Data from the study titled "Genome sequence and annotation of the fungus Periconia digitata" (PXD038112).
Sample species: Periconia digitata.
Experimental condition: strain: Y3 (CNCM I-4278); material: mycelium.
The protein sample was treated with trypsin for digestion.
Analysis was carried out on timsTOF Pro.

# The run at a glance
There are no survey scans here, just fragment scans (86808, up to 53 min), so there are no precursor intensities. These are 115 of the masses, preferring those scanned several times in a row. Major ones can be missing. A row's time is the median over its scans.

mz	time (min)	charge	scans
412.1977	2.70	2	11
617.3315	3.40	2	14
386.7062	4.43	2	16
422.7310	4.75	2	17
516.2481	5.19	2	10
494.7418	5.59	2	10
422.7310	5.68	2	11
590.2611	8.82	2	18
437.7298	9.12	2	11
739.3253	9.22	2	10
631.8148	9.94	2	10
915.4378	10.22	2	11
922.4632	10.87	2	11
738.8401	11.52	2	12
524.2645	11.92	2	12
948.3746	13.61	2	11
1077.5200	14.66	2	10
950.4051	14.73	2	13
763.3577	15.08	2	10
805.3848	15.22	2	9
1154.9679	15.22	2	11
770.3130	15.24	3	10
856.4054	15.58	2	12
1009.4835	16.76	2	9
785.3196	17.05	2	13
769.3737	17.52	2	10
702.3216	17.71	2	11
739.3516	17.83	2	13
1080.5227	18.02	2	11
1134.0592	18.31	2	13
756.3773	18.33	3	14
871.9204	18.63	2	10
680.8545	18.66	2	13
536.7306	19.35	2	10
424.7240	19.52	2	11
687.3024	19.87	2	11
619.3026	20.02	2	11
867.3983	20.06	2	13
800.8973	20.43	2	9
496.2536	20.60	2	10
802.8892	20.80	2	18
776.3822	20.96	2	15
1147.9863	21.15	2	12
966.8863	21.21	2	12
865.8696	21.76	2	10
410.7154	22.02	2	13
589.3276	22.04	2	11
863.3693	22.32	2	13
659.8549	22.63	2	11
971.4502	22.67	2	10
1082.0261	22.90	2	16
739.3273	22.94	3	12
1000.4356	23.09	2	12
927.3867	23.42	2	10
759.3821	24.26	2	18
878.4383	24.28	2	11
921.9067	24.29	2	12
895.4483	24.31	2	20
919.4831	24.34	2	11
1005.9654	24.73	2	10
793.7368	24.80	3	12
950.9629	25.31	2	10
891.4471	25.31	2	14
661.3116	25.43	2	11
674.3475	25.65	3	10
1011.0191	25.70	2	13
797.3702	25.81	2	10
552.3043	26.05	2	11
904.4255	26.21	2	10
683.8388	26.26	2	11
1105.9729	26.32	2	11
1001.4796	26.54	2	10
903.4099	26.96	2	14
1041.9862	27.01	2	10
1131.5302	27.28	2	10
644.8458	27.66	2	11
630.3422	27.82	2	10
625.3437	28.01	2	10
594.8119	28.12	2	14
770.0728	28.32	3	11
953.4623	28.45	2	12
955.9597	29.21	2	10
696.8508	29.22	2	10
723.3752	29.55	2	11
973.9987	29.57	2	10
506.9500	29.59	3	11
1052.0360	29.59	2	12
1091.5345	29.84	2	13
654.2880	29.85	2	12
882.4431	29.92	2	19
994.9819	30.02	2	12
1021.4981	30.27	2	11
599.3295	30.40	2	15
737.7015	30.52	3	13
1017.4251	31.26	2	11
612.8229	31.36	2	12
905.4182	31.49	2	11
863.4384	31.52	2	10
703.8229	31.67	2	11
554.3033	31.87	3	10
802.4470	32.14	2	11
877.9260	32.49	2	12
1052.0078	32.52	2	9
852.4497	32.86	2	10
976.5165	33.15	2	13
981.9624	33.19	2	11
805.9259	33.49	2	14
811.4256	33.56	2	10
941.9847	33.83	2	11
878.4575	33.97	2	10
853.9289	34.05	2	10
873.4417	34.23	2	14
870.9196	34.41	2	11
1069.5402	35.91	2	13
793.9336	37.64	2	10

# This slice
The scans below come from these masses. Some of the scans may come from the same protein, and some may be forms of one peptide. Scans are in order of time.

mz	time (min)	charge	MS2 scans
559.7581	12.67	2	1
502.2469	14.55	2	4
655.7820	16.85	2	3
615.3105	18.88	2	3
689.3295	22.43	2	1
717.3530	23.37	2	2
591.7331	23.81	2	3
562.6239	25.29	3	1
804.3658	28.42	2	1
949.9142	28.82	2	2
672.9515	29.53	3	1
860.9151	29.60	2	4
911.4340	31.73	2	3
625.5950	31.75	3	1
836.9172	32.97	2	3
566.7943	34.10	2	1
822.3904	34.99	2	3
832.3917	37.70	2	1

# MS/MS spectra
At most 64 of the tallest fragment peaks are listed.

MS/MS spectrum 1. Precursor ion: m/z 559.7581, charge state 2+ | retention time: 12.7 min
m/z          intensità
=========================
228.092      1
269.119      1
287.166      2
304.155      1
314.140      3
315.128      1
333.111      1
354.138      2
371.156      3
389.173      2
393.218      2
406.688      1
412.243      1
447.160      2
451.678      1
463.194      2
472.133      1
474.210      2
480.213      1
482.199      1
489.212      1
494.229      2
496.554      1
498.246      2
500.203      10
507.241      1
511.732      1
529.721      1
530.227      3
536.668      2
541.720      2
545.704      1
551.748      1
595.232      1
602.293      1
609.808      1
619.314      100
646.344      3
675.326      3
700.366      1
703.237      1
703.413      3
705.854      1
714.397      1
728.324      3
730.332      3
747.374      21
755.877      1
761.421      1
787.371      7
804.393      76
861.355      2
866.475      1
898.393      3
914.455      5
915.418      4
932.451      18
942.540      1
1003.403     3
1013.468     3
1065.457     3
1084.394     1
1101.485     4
Labelled peaks: 393.218 (y3 +AFR) | 619.314 (y5 +PE) | 747.374 (y6 +Q) | 804.393 (y7 +G) | 932.451 (y8 +Q) | 315.128 (b3 +DAQ) | 500.203 (b5 +GQ) | 602.293 (y5-NH3) | 787.371 (y7-NH3) | 914.455 (y8-H2O) | 915.418 (y8-NH3) | 354.138 (b4-H2O) | 482.199 (b5-H2O)
Best match: DAQGQPEAFR, 99%
Protein: Mitochondrial division protein 1 (PDIGIT_LOCUS10, A0A9W4U259)

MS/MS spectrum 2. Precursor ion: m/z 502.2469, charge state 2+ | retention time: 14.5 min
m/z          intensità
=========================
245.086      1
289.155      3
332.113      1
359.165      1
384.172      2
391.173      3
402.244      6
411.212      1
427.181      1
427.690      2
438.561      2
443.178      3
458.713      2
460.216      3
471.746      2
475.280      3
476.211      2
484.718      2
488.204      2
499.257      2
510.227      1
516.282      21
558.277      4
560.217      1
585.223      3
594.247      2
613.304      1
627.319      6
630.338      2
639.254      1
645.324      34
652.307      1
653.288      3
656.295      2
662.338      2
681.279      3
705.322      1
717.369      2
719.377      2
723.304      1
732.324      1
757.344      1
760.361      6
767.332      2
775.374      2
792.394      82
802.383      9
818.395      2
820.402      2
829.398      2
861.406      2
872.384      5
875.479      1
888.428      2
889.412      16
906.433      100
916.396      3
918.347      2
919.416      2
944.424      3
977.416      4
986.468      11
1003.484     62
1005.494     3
Labelled peaks: 289.155 (y2 +NR) | 402.244 (y3 +L) | 516.282 (y4 +N) | 645.324 (y5 +E) | 792.394 (y6 +F) | 906.433 (y7 +N) | 359.165 (b3 +PNF) | 488.204 (b4 +E) | 499.257 (y4-NH3) | 627.319 (y5-H2O) | 775.374 (y6-NH3) | 888.428 (y7-H2O) | 889.412 (y7-NH3) | 585.223 (b5-NH3) | 460.216 (a4) | 1003.484 (p)
Best match: PNFENLNR, 99%
Protein: Tubulin alpha chain (PDIGIT_LOCUS4199, A0A9W4XSH8)

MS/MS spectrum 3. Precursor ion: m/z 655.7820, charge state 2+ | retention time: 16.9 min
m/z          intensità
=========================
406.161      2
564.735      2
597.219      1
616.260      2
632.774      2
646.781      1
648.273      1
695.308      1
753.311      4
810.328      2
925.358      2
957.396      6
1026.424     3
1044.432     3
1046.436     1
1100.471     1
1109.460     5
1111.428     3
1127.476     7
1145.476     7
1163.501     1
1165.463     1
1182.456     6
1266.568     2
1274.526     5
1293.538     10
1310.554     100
Labelled peaks: 695.308 (y6) | 925.358 (y8 +DD) | 1111.428 (y10 +AD) | 1182.456 (y11 +A) | 616.260 (b6) | 753.311 (b7 +H) | 810.328 (b8 +G) | 957.396 (b9 +F) | 1044.432 (b10 +S) | 1145.476 (b11 +T) | 1026.424 (b10-H2O) | 1127.476 (b11-H2O) | 564.735 (b11-NH3 2+) | 646.781 (p-H2O 2+) | 1310.554 (p)
Best match: KAADDDHGFSTF, 99%
Protein: Tubulin alpha chain (PDIGIT_LOCUS4199, A0A9W4XSH8)

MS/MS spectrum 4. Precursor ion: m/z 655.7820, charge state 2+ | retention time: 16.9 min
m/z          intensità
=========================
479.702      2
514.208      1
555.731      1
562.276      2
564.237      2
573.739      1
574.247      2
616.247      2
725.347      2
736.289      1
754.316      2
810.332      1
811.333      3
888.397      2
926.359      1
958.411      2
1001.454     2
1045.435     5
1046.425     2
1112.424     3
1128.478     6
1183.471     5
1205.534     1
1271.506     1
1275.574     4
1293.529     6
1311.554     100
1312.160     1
Labelled peaks: 616.247 (b6) | 810.332 (b8 +HG) | 736.289 (b7-NH3) | 514.208 (b10-NH3 2+) | 1128.478 (b11-NH3) | 564.237 (b11-H2O 2+)
Best match: KAADDDHGFSTF, 55%
Protein: Tubulin alpha chain (PDIGIT_LOCUS4199, A0A9W4XSH8), if the peptide is right

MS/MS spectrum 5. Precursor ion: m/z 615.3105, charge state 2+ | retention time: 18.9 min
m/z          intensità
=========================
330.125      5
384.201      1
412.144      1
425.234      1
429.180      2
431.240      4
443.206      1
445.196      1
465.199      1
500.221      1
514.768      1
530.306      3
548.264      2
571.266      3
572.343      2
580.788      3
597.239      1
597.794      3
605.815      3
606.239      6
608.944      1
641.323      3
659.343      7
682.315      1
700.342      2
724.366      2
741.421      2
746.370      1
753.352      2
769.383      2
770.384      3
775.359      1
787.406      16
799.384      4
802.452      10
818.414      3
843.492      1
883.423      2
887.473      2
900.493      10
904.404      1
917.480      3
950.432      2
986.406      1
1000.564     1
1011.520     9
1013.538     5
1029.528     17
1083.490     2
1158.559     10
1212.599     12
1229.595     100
Labelled peaks: 431.240 (y3 +FHK) | 530.306 (y4 +V) | 659.343 (y5 +E) | 787.406 (y6 +Q) | 900.493 (y7 +L) | 1029.528 (y8 +E) | 1158.559 (y9 +E) | 330.125 (b3 +AEE) | 443.206 (b4 +L) | 571.266 (b5 +Q) | 799.384 (b7 +EV) | 1083.490 (b9 +FH) | 641.323 (y5-H2O) | 769.383 (y6-H2O) | 770.384 (y6-NH3) | 1011.520 (y8-H2O) | 682.315 (b6-H2O) | 384.201 (VFH internal)
Best match: AEELQEVFHK, 99%
Protein: Mitochondrial division protein 1 (PDIGIT_LOCUS10, A0A9W4U259)

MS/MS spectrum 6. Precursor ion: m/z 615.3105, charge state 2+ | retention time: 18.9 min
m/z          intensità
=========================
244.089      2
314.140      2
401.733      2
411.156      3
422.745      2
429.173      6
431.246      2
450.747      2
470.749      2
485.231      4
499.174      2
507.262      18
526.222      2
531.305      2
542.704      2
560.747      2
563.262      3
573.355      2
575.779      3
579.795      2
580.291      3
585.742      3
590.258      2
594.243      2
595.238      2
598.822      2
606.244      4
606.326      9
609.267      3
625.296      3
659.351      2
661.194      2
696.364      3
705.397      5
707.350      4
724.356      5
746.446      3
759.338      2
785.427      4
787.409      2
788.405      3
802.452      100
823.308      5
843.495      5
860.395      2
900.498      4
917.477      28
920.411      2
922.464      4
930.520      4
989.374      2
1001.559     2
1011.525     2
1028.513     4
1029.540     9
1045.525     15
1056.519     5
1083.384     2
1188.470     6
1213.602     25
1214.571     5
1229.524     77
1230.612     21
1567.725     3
The same precursor as scan 5 and at about the same time. Shared peaks include that scan's y3, y5, y6, y7 and y8.
Labelled peaks: 431.246 (y3 +FHK) | 659.351 (y5 +EV) | 787.409 (y6 +Q) | 900.498 (y7 +L) | 450.747 (y7 2+) | 1029.540 (y8 +E) | 579.795 (y9 2+ +E) | 1011.525 (y8-H2O)
Best match: AEELQEVFHK, 90%
Protein: Mitochondrial division protein 1 (PDIGIT_LOCUS10, A0A9W4U259)

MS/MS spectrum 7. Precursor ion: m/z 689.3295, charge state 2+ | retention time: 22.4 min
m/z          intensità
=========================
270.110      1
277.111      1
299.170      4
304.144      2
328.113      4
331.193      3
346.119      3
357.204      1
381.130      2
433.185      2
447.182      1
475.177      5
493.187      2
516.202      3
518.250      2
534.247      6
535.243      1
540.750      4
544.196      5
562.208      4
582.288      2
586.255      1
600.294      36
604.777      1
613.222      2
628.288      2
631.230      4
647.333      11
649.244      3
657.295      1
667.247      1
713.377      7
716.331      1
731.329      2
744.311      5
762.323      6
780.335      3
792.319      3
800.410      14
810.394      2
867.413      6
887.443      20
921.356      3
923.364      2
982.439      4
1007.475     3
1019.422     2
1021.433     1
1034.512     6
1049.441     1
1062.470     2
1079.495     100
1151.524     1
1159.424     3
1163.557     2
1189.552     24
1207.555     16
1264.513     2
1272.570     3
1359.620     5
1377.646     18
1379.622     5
Labelled peaks: 534.247 (y4) | 647.333 (y5 +L) | 810.394 (y6 +Y) | 867.413 (y7 +G) | 982.439 (y8 +D) | 1079.495 (y9 +P) | 1207.555 (y10 +Q) | 299.170 (b3 +GIQ) | 731.329 (b7) | 1062.470 (y9-NH3) | 1189.552 (y10-H2O)
Best match: GIQPDGYLTEER, 99%
Protein: Tubulin alpha chain (PDIGIT_LOCUS4199, A0A9W4XSH8)

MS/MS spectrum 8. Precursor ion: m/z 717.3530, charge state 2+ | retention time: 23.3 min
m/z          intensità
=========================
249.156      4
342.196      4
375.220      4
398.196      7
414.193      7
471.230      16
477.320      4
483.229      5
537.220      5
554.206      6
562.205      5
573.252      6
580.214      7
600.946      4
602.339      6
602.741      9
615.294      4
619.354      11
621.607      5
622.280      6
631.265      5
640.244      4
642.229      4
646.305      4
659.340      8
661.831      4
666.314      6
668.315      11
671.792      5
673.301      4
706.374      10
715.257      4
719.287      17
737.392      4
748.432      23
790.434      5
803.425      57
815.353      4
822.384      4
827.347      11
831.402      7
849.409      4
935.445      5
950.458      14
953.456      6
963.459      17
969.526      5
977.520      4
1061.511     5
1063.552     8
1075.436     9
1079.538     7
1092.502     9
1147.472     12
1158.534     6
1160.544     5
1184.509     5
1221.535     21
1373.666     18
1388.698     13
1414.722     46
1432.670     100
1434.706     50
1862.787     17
Labelled peaks: 375.220 (y3 +VEK) | 619.354 (y5 +PF) | 706.374 (y6 +S) | 803.425 (y7 +P) | 963.459 (y8 +C[Carbamidomethyl]) | 1092.502 (y9 +E) | 1221.535 (y10 +E) | 342.196 (b3 +VIE) | 631.265 (b5 +EC[Carbamidomethyl]) | 815.353 (b7 +PS) | 1158.534 (b10 +PFV)
Best match: VIEEC[Carbamidomethyl]PSPFVEK, 99%
Protein: Urea carboxylase (PDIGIT_LOCUS2884, A0A9W4XIL8)

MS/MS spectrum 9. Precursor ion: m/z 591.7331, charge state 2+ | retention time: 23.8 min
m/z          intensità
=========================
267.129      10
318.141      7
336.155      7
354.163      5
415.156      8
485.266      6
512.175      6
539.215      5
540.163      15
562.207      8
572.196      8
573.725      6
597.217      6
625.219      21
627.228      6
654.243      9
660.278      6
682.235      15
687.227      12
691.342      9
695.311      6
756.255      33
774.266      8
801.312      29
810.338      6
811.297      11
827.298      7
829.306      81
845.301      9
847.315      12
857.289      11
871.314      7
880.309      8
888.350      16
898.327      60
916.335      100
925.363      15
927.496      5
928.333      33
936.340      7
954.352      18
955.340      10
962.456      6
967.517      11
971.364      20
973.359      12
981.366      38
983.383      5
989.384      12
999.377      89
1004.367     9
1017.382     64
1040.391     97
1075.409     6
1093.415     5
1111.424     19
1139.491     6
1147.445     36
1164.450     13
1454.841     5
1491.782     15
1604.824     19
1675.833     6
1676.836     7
Relative to scan 3, the neutral mass is about 128.10 Da lighter. Recurring here: scan 3's y6, y8 and y10. Moved by the same mass: scan 3's b7 to 625.219 (b6 here), b8 to 682.235 (b7 here), b9 to 829.306 (b8 here), b10 to 916.335 (b9 here), b11 to 1017.382 (b10 here).
Labelled peaks: 267.129 (y2 +TF) | 354.163 (y3 +S) | 695.311 (y6 +HGF) | 810.338 (y7 +D) | 925.363 (y8 +D) | 1040.391 (y9 +D) | 1111.424 (y10 +A) | 625.219 (b6) | 682.235 (b7 +G) | 829.306 (b8 +F) | 415.156 (b8 2+) | 916.335 (b9 +S) | 1017.382 (b10 +T) | 336.155 (y3-H2O) | 1093.415 (y10-H2O) | 811.297 (b8-H2O) | 898.327 (b9-H2O) | 999.377 (b10-H2O) | 654.243 (a7) | 801.312 (a8) | 989.384 (a10)
Best match: AADDDHGFSTF, 99%
Protein: Tubulin alpha chain (PDIGIT_LOCUS4199, A0A9W4XSH8)

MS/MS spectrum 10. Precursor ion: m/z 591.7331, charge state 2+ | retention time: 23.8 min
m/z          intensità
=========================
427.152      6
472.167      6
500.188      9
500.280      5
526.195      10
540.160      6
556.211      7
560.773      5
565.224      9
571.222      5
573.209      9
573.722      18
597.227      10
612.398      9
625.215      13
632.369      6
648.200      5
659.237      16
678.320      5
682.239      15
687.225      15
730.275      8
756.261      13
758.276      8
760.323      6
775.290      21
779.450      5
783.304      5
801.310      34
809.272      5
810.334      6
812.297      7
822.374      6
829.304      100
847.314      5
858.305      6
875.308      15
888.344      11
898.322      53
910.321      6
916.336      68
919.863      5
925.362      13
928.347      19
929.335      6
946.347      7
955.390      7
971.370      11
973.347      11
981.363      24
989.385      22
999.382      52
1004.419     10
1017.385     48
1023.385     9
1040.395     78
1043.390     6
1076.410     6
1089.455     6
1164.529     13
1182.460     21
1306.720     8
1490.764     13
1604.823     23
The same precursor as scan 9 and at about the same time. Recurring here: scan 9's b6, b7, b8, b9, b10, y7, y8 and y9.
Labelled peaks: 810.334 (y7) | 925.362 (y8 +D) | 1040.395 (y9 +D) | 556.211 (y10 2+ +A) | 625.215 (b6) | 682.239 (b7 +G) | 829.304 (b8 +F) | 916.336 (b9 +S) | 1017.385 (b10 +T) | 898.322 (b9-H2O) | 999.382 (b10-H2O) | 500.188 (b10-H2O 2+) | 801.310 (a8) | 888.344 (a9) | 989.385 (a10) | 1182.460 (p)
Best match: AADDDHGFSTF, 99%
Protein: Tubulin alpha chain (PDIGIT_LOCUS4199, A0A9W4XSH8)

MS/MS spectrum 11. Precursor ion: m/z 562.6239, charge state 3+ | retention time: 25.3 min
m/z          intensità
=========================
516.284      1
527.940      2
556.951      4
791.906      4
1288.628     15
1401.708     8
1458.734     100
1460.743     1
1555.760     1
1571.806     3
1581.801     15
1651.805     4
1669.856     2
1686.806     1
Labelled peaks: 516.284 (y4) | 1288.628 (y10) | 1401.708 (y11 +I) | 1458.734 (y12 +G) | 1571.806 (y13 +L) | 556.951 (p-NH3 3+)
Best match: NLGIERPNFENLNR, 90%
Protein: Tubulin alpha chain (PDIGIT_LOCUS4199, A0A9W4XSH8)

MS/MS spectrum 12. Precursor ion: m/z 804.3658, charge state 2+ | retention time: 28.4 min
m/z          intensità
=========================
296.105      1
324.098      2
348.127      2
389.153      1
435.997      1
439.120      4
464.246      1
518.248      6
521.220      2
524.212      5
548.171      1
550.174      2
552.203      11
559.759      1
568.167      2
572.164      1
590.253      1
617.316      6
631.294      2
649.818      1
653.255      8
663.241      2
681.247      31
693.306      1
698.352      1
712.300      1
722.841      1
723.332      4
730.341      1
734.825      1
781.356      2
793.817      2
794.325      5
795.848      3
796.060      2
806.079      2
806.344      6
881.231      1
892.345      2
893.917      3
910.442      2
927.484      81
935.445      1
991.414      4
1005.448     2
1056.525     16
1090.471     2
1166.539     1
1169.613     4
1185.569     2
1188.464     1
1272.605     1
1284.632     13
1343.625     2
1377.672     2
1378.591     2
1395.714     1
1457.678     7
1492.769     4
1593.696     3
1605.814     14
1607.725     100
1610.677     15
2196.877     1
Labelled peaks: 518.248 (y4) | 617.316 (y5 +V) | 927.484 (y8 +PNV) | 464.246 (y8 2+) | 1056.525 (y9 +E) | 1169.613 (y10 +L) | 1284.632 (y11 +D) | 722.841 (y12 2+ +C[Carbamidomethyl]) | 324.098 (b2 +YC[Carbamidomethyl]) | 439.120 (b3 +D) | 552.203 (b4 +L) | 681.247 (b5 +E) | 892.345 (b7 +PN) | 991.414 (b8 +V) | 1090.471 (b9 +V) | 910.442 (y8-NH3) | 663.241 (b5-H2O) | 1188.464 (b10-NH3) | 296.105 (a2) | 524.212 (a4) | 653.255 (a5) | 795.848 (p-NH3 2+) | 1607.725 (p)
Best match: YC[Carbamidomethyl]DLEPNVVDEVR, 99%
Protein: Tubulin alpha chain (PDIGIT_LOCUS4199, A0A9W4XSH8)

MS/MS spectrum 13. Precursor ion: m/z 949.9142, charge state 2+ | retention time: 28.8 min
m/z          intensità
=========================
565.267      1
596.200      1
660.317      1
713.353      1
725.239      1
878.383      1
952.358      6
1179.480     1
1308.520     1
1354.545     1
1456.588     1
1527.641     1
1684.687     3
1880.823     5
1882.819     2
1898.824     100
Labelled peaks: 565.267 (y5) | 1354.545 (y12) | 1684.687 (y16) | 660.317 (b7) | 713.353 (b8-H2O) | 1898.824 (p)
Best match: LTGTATDADMEEVSEAMK, 60%
Protein: Mitochondrial division protein 1 (PDIGIT_LOCUS10, A0A9W4U259), if the peptide is right

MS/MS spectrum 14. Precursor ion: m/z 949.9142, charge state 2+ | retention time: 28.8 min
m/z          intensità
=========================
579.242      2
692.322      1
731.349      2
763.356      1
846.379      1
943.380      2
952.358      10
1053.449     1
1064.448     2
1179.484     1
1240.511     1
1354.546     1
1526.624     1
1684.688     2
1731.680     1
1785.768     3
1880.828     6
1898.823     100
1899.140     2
Labelled peaks: 1053.449 (y9) | 1354.546 (y12 +DAD) | 1526.624 (y14 +AT) | 1684.688 (y16 +GT) | 731.349 (b8) | 846.379 (b9 +D) | 1898.823 (p)
Best match: LTGTATDADMEEVSEAMK, 90%
Protein: Mitochondrial division protein 1 (PDIGIT_LOCUS10, A0A9W4U259)

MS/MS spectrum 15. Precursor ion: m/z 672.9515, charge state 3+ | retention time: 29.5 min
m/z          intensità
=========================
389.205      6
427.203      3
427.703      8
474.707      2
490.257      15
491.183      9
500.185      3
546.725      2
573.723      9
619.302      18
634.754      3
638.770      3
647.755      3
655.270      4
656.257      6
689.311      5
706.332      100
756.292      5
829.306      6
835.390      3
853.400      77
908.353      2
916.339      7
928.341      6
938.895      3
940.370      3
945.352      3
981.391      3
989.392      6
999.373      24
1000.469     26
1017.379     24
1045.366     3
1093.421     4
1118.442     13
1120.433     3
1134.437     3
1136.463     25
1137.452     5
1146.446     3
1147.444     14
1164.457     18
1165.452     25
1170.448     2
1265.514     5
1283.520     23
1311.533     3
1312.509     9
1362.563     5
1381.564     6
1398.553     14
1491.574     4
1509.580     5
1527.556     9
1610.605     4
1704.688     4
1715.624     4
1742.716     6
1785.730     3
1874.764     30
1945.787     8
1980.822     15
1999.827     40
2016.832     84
Against scan 9, this peptide measures about 834.38 Da heavier. The peaks in common include that scan's b8, b9 and b10. Shifted by that mass: scan 9's y9 to 1874.764 (y17 here), y10 to 1945.787 (y18 here).
Labelled peaks: 490.257 (y5) | 619.302 (y6 +E) | 706.332 (y7 +S) | 853.400 (y8 +F) | 427.203 (y8 2+) | 1000.469 (y9 +F) | 1874.764 (y17) | 1945.787 (y18 +A) | 829.306 (b8) | 916.339 (b9 +S) | 1017.379 (b10 +T) | 1164.457 (b11 +F) | 1311.533 (b12 +F) | 656.257 (b12 2+) | 1398.553 (b13 +S) | 689.311 (y7-NH3) | 835.390 (y8-H2O) | 1742.716 (y16-NH3) | 999.373 (b10-H2O) | 500.185 (b10-H2O 2+) | 1146.446 (b11-H2O) | 573.723 (b11-H2O 2+) | 1509.580 (b14-H2O) | 989.392 (a10) | 1136.463 (a11) | 1283.520 (a12) | 2016.832 (p) | 1165.452 (b11 isotope)
Best match: AADDDHGFSTFFSETGQGK, 99%
Protein: Tubulin alpha chain (PDIGIT_LOCUS4199, A0A9W4XSH8)

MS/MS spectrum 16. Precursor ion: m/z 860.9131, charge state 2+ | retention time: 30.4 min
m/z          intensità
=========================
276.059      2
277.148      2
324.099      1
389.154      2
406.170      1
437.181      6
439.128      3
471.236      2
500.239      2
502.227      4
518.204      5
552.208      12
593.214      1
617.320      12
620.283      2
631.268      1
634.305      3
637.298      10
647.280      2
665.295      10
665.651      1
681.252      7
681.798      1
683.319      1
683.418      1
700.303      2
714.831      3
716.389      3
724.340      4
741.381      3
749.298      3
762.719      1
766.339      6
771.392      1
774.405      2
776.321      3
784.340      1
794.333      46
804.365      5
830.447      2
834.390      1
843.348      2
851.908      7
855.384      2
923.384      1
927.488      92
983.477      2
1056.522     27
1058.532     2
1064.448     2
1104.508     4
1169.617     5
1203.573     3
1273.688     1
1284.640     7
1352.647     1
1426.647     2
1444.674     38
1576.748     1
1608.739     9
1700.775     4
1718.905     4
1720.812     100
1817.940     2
Relative to scan 12, this peptide measures about 113.09 Da heavier. Shared peaks include scan 12's y5, y8, y9, y10 and y11. Moved by the same mass: that scan's b2 to 437.181 (b3 here), b3 to 552.208 (b4 here), b4 to 665.295 (b5 here), b5 to 794.333 (b6 here), b8 to 1104.508 (b9 here).
Labelled peaks: 617.320 (y5) | 716.389 (y6 +V) | 830.447 (y7 +N) | 927.488 (y8 +P) | 1056.522 (y9 +E) | 1169.617 (y10 +L) | 1284.640 (y11 +D) | 1444.674 (y12 +C[Carbamidomethyl]) | 804.365 (y13 2+ +Y) | 437.181 (b3 +IYC[Carbamidomethyl]) | 552.208 (b4 +D) | 665.295 (b5 +L) | 794.333 (b6 +E) | 1104.508 (b9 +PNV) | 1203.573 (b10 +V) | 500.239 (y4-H2O) | 634.305 (y11-NH3 2+) | 1426.647 (y12-H2O) | 647.280 (b5-H2O) | 776.321 (b6-H2O) | 637.298 (a5) | 766.339 (a6) | 851.908 (p-H2O 2+) | 1720.812 (p) | 324.099 (YC[Carbamidomethyl] internal) | 439.128 (YC[Carbamidomethyl]D internal)
Best match: IYC[Carbamidomethyl]DLEPNVVDEVR, 99%
Protein: Tubulin alpha chain (PDIGIT_LOCUS4199, A0A9W4XSH8)

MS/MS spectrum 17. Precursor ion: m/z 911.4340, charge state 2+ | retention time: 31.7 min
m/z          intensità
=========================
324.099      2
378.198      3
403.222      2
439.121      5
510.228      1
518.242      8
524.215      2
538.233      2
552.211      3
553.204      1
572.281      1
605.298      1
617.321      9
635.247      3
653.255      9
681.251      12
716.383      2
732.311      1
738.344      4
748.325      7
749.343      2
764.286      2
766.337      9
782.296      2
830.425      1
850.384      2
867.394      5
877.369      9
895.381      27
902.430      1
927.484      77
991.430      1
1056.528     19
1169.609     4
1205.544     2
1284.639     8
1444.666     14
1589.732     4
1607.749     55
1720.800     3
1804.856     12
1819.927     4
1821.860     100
Compared with scan 16, the neutral mass is about 101.04 Da heavier. Shared peaks include that scan's y5, y6, y8, y9, y10, y11 and y12. Shifted by that mass: that scan's b3 to 538.233 (b4 here), b4 to 653.255 (b5 here), b5 to 766.337 (b6 here), b6 to 895.381 (b7 here), b9 to 1205.544 (b10 here).
Labelled peaks: 403.222 (y3 +EVR) | 617.321 (y5 +VD) | 716.383 (y6 +V) | 830.425 (y7 +N) | 927.484 (y8 +P) | 1056.528 (y9 +E) | 1169.609 (y10 +L) | 1284.639 (y11 +D) | 1444.666 (y12 +C[Carbamidomethyl]) | 1607.749 (y13 +Y) | 1720.800 (y14 +I) | 378.198 (b3 +TIY) | 538.233 (b4 +C[Carbamidomethyl]) | 653.255 (b5 +D) | 766.337 (b6 +L) | 895.381 (b7 +E) | 1205.544 (b10 +PNV) | 1589.732 (y13-H2O) | 635.247 (b5-H2O) | 748.325 (b6-H2O) | 877.369 (b7-H2O) | 738.344 (a6) | 902.430 (p-H2O 2+) | 1821.860 (p) | 324.099 (YC[Carbamidomethyl] internal) | 552.211 (IYC[Carbamidomethyl]D internal)
Best match: TIYC[Carbamidomethyl]DLEPNVVDEVR, 99%
Protein: Tubulin alpha chain (PDIGIT_LOCUS4199, A0A9W4XSH8)

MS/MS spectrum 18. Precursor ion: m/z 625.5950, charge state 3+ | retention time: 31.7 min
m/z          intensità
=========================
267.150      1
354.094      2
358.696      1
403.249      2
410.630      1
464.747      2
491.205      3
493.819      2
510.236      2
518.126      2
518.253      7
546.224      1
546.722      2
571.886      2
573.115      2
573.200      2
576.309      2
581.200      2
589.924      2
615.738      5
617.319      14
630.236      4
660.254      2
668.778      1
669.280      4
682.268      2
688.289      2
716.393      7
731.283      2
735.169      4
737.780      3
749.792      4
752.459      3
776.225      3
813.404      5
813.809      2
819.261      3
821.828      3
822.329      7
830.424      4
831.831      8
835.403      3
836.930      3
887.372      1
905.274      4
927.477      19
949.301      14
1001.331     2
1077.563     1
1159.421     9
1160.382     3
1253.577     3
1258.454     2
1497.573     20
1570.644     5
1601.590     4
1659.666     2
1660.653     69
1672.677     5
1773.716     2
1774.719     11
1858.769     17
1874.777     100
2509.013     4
Relative to scan 17, this peptide measures about 52.91 Da heavier. The peaks in common include that scan's y5, y6, y7 and y8. Shifted by that mass: that scan's b6 to 819.261, b10 to 1258.454, y12 to 1497.573, y13 to 1660.653, y14 to 1773.716.
Labelled peaks: 518.253 (y4) | 617.319 (y5 +V) | 716.393 (y6 +V) | 358.696 (y6 2+) | 830.424 (y7 +N) | 927.477 (y8 +P) | 669.280 (y11 2+ +D[Cation:Fe]LE) | 1497.573 (y12 +C[Carbamidomethyl]) | 1660.653 (y13 +Y) | 1773.716 (y14 +I) | 887.372 (y14 2+) | 819.261 (b6) | 1258.454 (b10) | 1601.590 (b13 +VDE) | 813.404 (y7-NH3) | 576.309 (y10-H2O 2+) | 821.828 (y13-H2O 2+) | 822.329 (y13-NH3 2+) | 1874.777 (p)
Best match: TIYC[Carbamidomethyl]DLEPNVVDEVR plus an iron(III) ion in place of three protons (+52.911 Da), site not determined, 90%
Protein: Tubulin alpha chain (PDIGIT_LOCUS4199, A0A9W4XSH8)

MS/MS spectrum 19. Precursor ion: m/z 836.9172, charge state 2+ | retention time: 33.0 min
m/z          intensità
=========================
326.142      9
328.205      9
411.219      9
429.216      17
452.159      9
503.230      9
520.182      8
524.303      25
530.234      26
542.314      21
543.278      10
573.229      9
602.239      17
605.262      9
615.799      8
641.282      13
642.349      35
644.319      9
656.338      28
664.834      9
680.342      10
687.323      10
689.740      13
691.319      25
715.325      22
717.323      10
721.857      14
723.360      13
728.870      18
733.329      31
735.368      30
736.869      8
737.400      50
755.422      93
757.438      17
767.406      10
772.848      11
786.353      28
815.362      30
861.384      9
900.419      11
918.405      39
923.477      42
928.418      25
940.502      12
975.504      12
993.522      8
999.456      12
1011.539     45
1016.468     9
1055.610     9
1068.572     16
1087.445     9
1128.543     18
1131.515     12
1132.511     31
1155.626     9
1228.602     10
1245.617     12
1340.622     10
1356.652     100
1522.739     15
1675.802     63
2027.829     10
Labelled peaks: 605.262 (y5) | 733.329 (y7 +AG) | 861.384 (y8 +Q) | 918.405 (y9 +G) | 1131.515 (y11 +NV) | 542.314 (b5) | 755.422 (b7 +NV) | 940.502 (b9 +GQ) | 1011.539 (b10 +A) | 1068.572 (b11 +G) | 1228.602 (b12 +C[Carbamidomethyl]) | 1356.652 (b13 +Q) | 411.219 (b4-H2O) | 524.303 (b5-H2O) | 923.477 (b9-NH3) | 993.522 (b10-H2O) | 1522.739 (b15-H2O)
Best match: EVISLNVGQAGC[Carbamidomethyl]QIAN, 99%
Protein: Tubulin alpha chain (PDIGIT_LOCUS4199, A0A9W4XSH8)

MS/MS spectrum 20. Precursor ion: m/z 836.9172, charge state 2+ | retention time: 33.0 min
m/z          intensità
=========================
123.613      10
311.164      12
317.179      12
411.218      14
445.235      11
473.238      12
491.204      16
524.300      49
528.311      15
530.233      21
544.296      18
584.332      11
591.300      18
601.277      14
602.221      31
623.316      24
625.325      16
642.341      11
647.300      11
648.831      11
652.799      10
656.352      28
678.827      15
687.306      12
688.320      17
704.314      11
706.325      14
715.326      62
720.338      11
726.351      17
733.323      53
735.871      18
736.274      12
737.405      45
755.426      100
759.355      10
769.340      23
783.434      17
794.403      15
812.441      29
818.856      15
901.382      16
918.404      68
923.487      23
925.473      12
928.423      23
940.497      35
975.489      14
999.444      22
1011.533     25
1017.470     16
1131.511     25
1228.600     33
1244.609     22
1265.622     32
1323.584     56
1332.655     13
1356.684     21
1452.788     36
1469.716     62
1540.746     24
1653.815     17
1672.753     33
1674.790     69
Same precursor as scan 19 and at about the same time. Recurring here: scan 19's b7, b9, b10, b12, y7, y9 and y11.
Labelled peaks: 317.179 (y3 +IAN) | 445.235 (y4 +Q) | 733.323 (y7 +AGC[Carbamidomethyl]) | 918.404 (y9 +GQ) | 1017.470 (y10 +V) | 1131.511 (y11 +N) | 1244.609 (y12 +L) | 656.352 (b6) | 755.426 (b7 +V) | 812.441 (b8 +G) | 940.497 (b9 +Q) | 1011.533 (b10 +A) | 1228.600 (b12 +GC[Carbamidomethyl]) | 1469.716 (b14 +QI) | 1540.746 (b15 +A) | 901.382 (y9-NH3) | 411.218 (b4-H2O) | 524.300 (b5-H2O) | 737.405 (b7-H2O) | 923.487 (b9-NH3)
Best match: EVISLNVGQAGC[Carbamidomethyl]QIAN, 99%
Protein: Tubulin alpha chain (PDIGIT_LOCUS4199, A0A9W4XSH8)

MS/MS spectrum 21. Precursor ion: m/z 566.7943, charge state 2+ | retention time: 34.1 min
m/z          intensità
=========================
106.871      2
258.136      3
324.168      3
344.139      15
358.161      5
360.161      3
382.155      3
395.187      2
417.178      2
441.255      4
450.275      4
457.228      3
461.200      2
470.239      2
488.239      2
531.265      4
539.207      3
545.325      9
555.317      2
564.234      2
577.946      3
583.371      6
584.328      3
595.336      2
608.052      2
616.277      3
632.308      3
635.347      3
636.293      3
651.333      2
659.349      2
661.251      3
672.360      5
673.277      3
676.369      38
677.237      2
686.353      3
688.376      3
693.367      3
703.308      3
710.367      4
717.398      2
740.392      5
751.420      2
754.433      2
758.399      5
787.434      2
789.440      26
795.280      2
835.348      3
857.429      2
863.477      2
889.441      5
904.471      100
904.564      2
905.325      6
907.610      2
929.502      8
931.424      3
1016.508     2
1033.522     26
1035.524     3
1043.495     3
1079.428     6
Labelled peaks: 545.325 (y5) | 676.369 (y6 +M) | 789.440 (y7 +L) | 904.471 (y8 +D) | 1033.522 (y9 +E) | 344.139 (b3 +VED) | 457.228 (b4 +L) | 659.349 (y6-NH3) | 1016.508 (y9-NH3) | 358.161 (EDL internal) | 417.178 (DLMG internal)
Best match: VEDLMGDILK, 98%
Protein: Mitochondrial division protein 1 (PDIGIT_LOCUS10, A0A9W4U259)

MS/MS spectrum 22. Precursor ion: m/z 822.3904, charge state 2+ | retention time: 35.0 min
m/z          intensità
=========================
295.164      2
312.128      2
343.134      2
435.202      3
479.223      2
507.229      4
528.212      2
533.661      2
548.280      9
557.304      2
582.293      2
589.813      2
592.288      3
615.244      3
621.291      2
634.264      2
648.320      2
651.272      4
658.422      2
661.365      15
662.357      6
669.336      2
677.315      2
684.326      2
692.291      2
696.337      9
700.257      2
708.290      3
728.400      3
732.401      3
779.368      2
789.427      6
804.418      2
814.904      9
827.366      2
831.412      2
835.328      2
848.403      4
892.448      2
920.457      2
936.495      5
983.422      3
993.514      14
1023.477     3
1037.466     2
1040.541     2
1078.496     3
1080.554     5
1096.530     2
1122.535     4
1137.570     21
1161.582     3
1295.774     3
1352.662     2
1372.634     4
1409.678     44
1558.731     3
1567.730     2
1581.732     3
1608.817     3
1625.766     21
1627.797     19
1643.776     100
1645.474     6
Labelled peaks: 435.202 (y3 +MER) | 548.280 (y4 +L) | 661.365 (y5 +L) | 732.401 (y6 +A) | 789.427 (y7 +G) | 936.495 (y8 +F) | 993.514 (y9 +G) | 1080.554 (y10 +S) | 1137.570 (y11 +G) | 648.320 (y13 2+ +GT) | 1352.662 (y14 +G) | 1409.678 (y15 +G) | 651.272 (b8) | 708.290 (b9 +G) | 983.422 (b12 +FGA) | 696.337 (y15-H2O 2+) | 1078.496 (b13-H2O) | 1643.776 (p)
Best match: SFGGGTGSGFGALLMER, 99%
Protein: Tubulin alpha chain (PDIGIT_LOCUS4199, A0A9W4XSH8)

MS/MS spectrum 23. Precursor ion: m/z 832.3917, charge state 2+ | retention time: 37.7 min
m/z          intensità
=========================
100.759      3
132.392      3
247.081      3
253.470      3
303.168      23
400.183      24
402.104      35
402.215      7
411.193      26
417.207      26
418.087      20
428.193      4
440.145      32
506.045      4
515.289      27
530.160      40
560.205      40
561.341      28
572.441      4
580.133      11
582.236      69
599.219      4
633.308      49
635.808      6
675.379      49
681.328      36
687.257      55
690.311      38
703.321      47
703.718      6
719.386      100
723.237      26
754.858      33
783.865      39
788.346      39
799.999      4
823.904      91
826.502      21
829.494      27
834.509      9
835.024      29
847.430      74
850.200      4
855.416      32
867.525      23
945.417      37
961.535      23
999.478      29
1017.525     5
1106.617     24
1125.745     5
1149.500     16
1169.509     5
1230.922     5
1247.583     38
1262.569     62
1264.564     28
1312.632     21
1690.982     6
Labelled peaks: 402.215 (y3 +VFH) | 515.289 (y4 +L) | 719.386 (y6 +GF) | 847.430 (y7 +Q) | 400.183 (b4) | 560.205 (b5 +C[Carbamidomethyl]) | 945.417 (b9) | 1149.500 (b11 +GF) | 1262.569 (b12 +L) | 1247.583 (y11-NH3) | 681.328 (y12-NH3 2+)
Best match: VADNC[Carbamidomethyl]SGLQGFLVFH, 40%
Protein: Tubulin alpha chain (PDIGIT_LOCUS4199, A0A9W4XSH8), if the peptide is right

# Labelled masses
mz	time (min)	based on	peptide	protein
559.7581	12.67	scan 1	DAQGQPEAFR	Mitochondrial division protein 1 (A0A9W4U259)
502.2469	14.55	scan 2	PNFENLNR	Tubulin alpha chain (A0A9W4XSH8)
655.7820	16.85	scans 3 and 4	KAADDDHGFSTF	Tubulin alpha chain (A0A9W4XSH8)
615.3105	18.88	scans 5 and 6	AEELQEVFHK	Mitochondrial division protein 1 (A0A9W4U259)
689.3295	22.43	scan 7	GIQPDGYLTEER	Tubulin alpha chain (A0A9W4XSH8)
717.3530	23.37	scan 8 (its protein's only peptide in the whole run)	VIEEC[Carbamidomethyl]PSPFVEK	Urea carboxylase (A0A9W4XIL8) (rests on one peptide)
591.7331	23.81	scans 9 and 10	AADDDHGFSTF	Tubulin alpha chain (A0A9W4XSH8)
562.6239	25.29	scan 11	NLGIERPNFENLNR	Tubulin alpha chain (A0A9W4XSH8)
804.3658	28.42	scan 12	YC[Carbamidomethyl]DLEPNVVDEVR	Tubulin alpha chain (A0A9W4XSH8)
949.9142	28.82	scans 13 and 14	LTGTATDADMEEVSEAMK	Mitochondrial division protein 1 (A0A9W4U259)
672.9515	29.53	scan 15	AADDDHGFSTFFSETGQGK	Tubulin alpha chain (A0A9W4XSH8)
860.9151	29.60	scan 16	IYC[Carbamidomethyl]DLEPNVVDEVR	Tubulin alpha chain (A0A9W4XSH8)
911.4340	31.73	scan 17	TIYC[Carbamidomethyl]DLEPNVVDEVR	Tubulin alpha chain (A0A9W4XSH8)
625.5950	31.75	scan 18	TIYC[Carbamidomethyl]DLEPNVVDEVR plus an iron(III) ion in place of three protons (+52.911 Da), site not determined	Tubulin alpha chain (A0A9W4XSH8)
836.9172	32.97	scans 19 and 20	EVISLNVGQAGC[Carbamidomethyl]QIAN	Tubulin alpha chain (A0A9W4XSH8)
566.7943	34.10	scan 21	VEDLMGDILK	Mitochondrial division protein 1 (A0A9W4U259)
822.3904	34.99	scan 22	SFGGGTGSGFGALLMER	Tubulin alpha chain (A0A9W4XSH8)
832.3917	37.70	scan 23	VADNC[Carbamidomethyl]SGLQGFLVFH (only a guess)	Tubulin alpha chain (A0A9W4XSH8), if the peptide is right

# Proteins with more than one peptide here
- Scans 1, 5, 6, 14 and 21: 4 peptides of Mitochondrial division protein 1 (PDIGIT_LOCUS10, A0A9W4U259). These scans cover residues 32-41, 83-92, 119-128 and 138-155 of its 1211 residues. Scan 13 may belong here too.
- Scans 2, 3, 7, 9, 10, 11, 12, 15, 16, 17, 18, 19, 20 and 22: 11 peptides of Tubulin alpha chain (PDIGIT_LOCUS4199, A0A9W4XSH8). These scans cover residues 101-116, 127-158, 163-177, 238-254 and 314-327 of its 548 residues. Scans 4 and 23 may belong here too.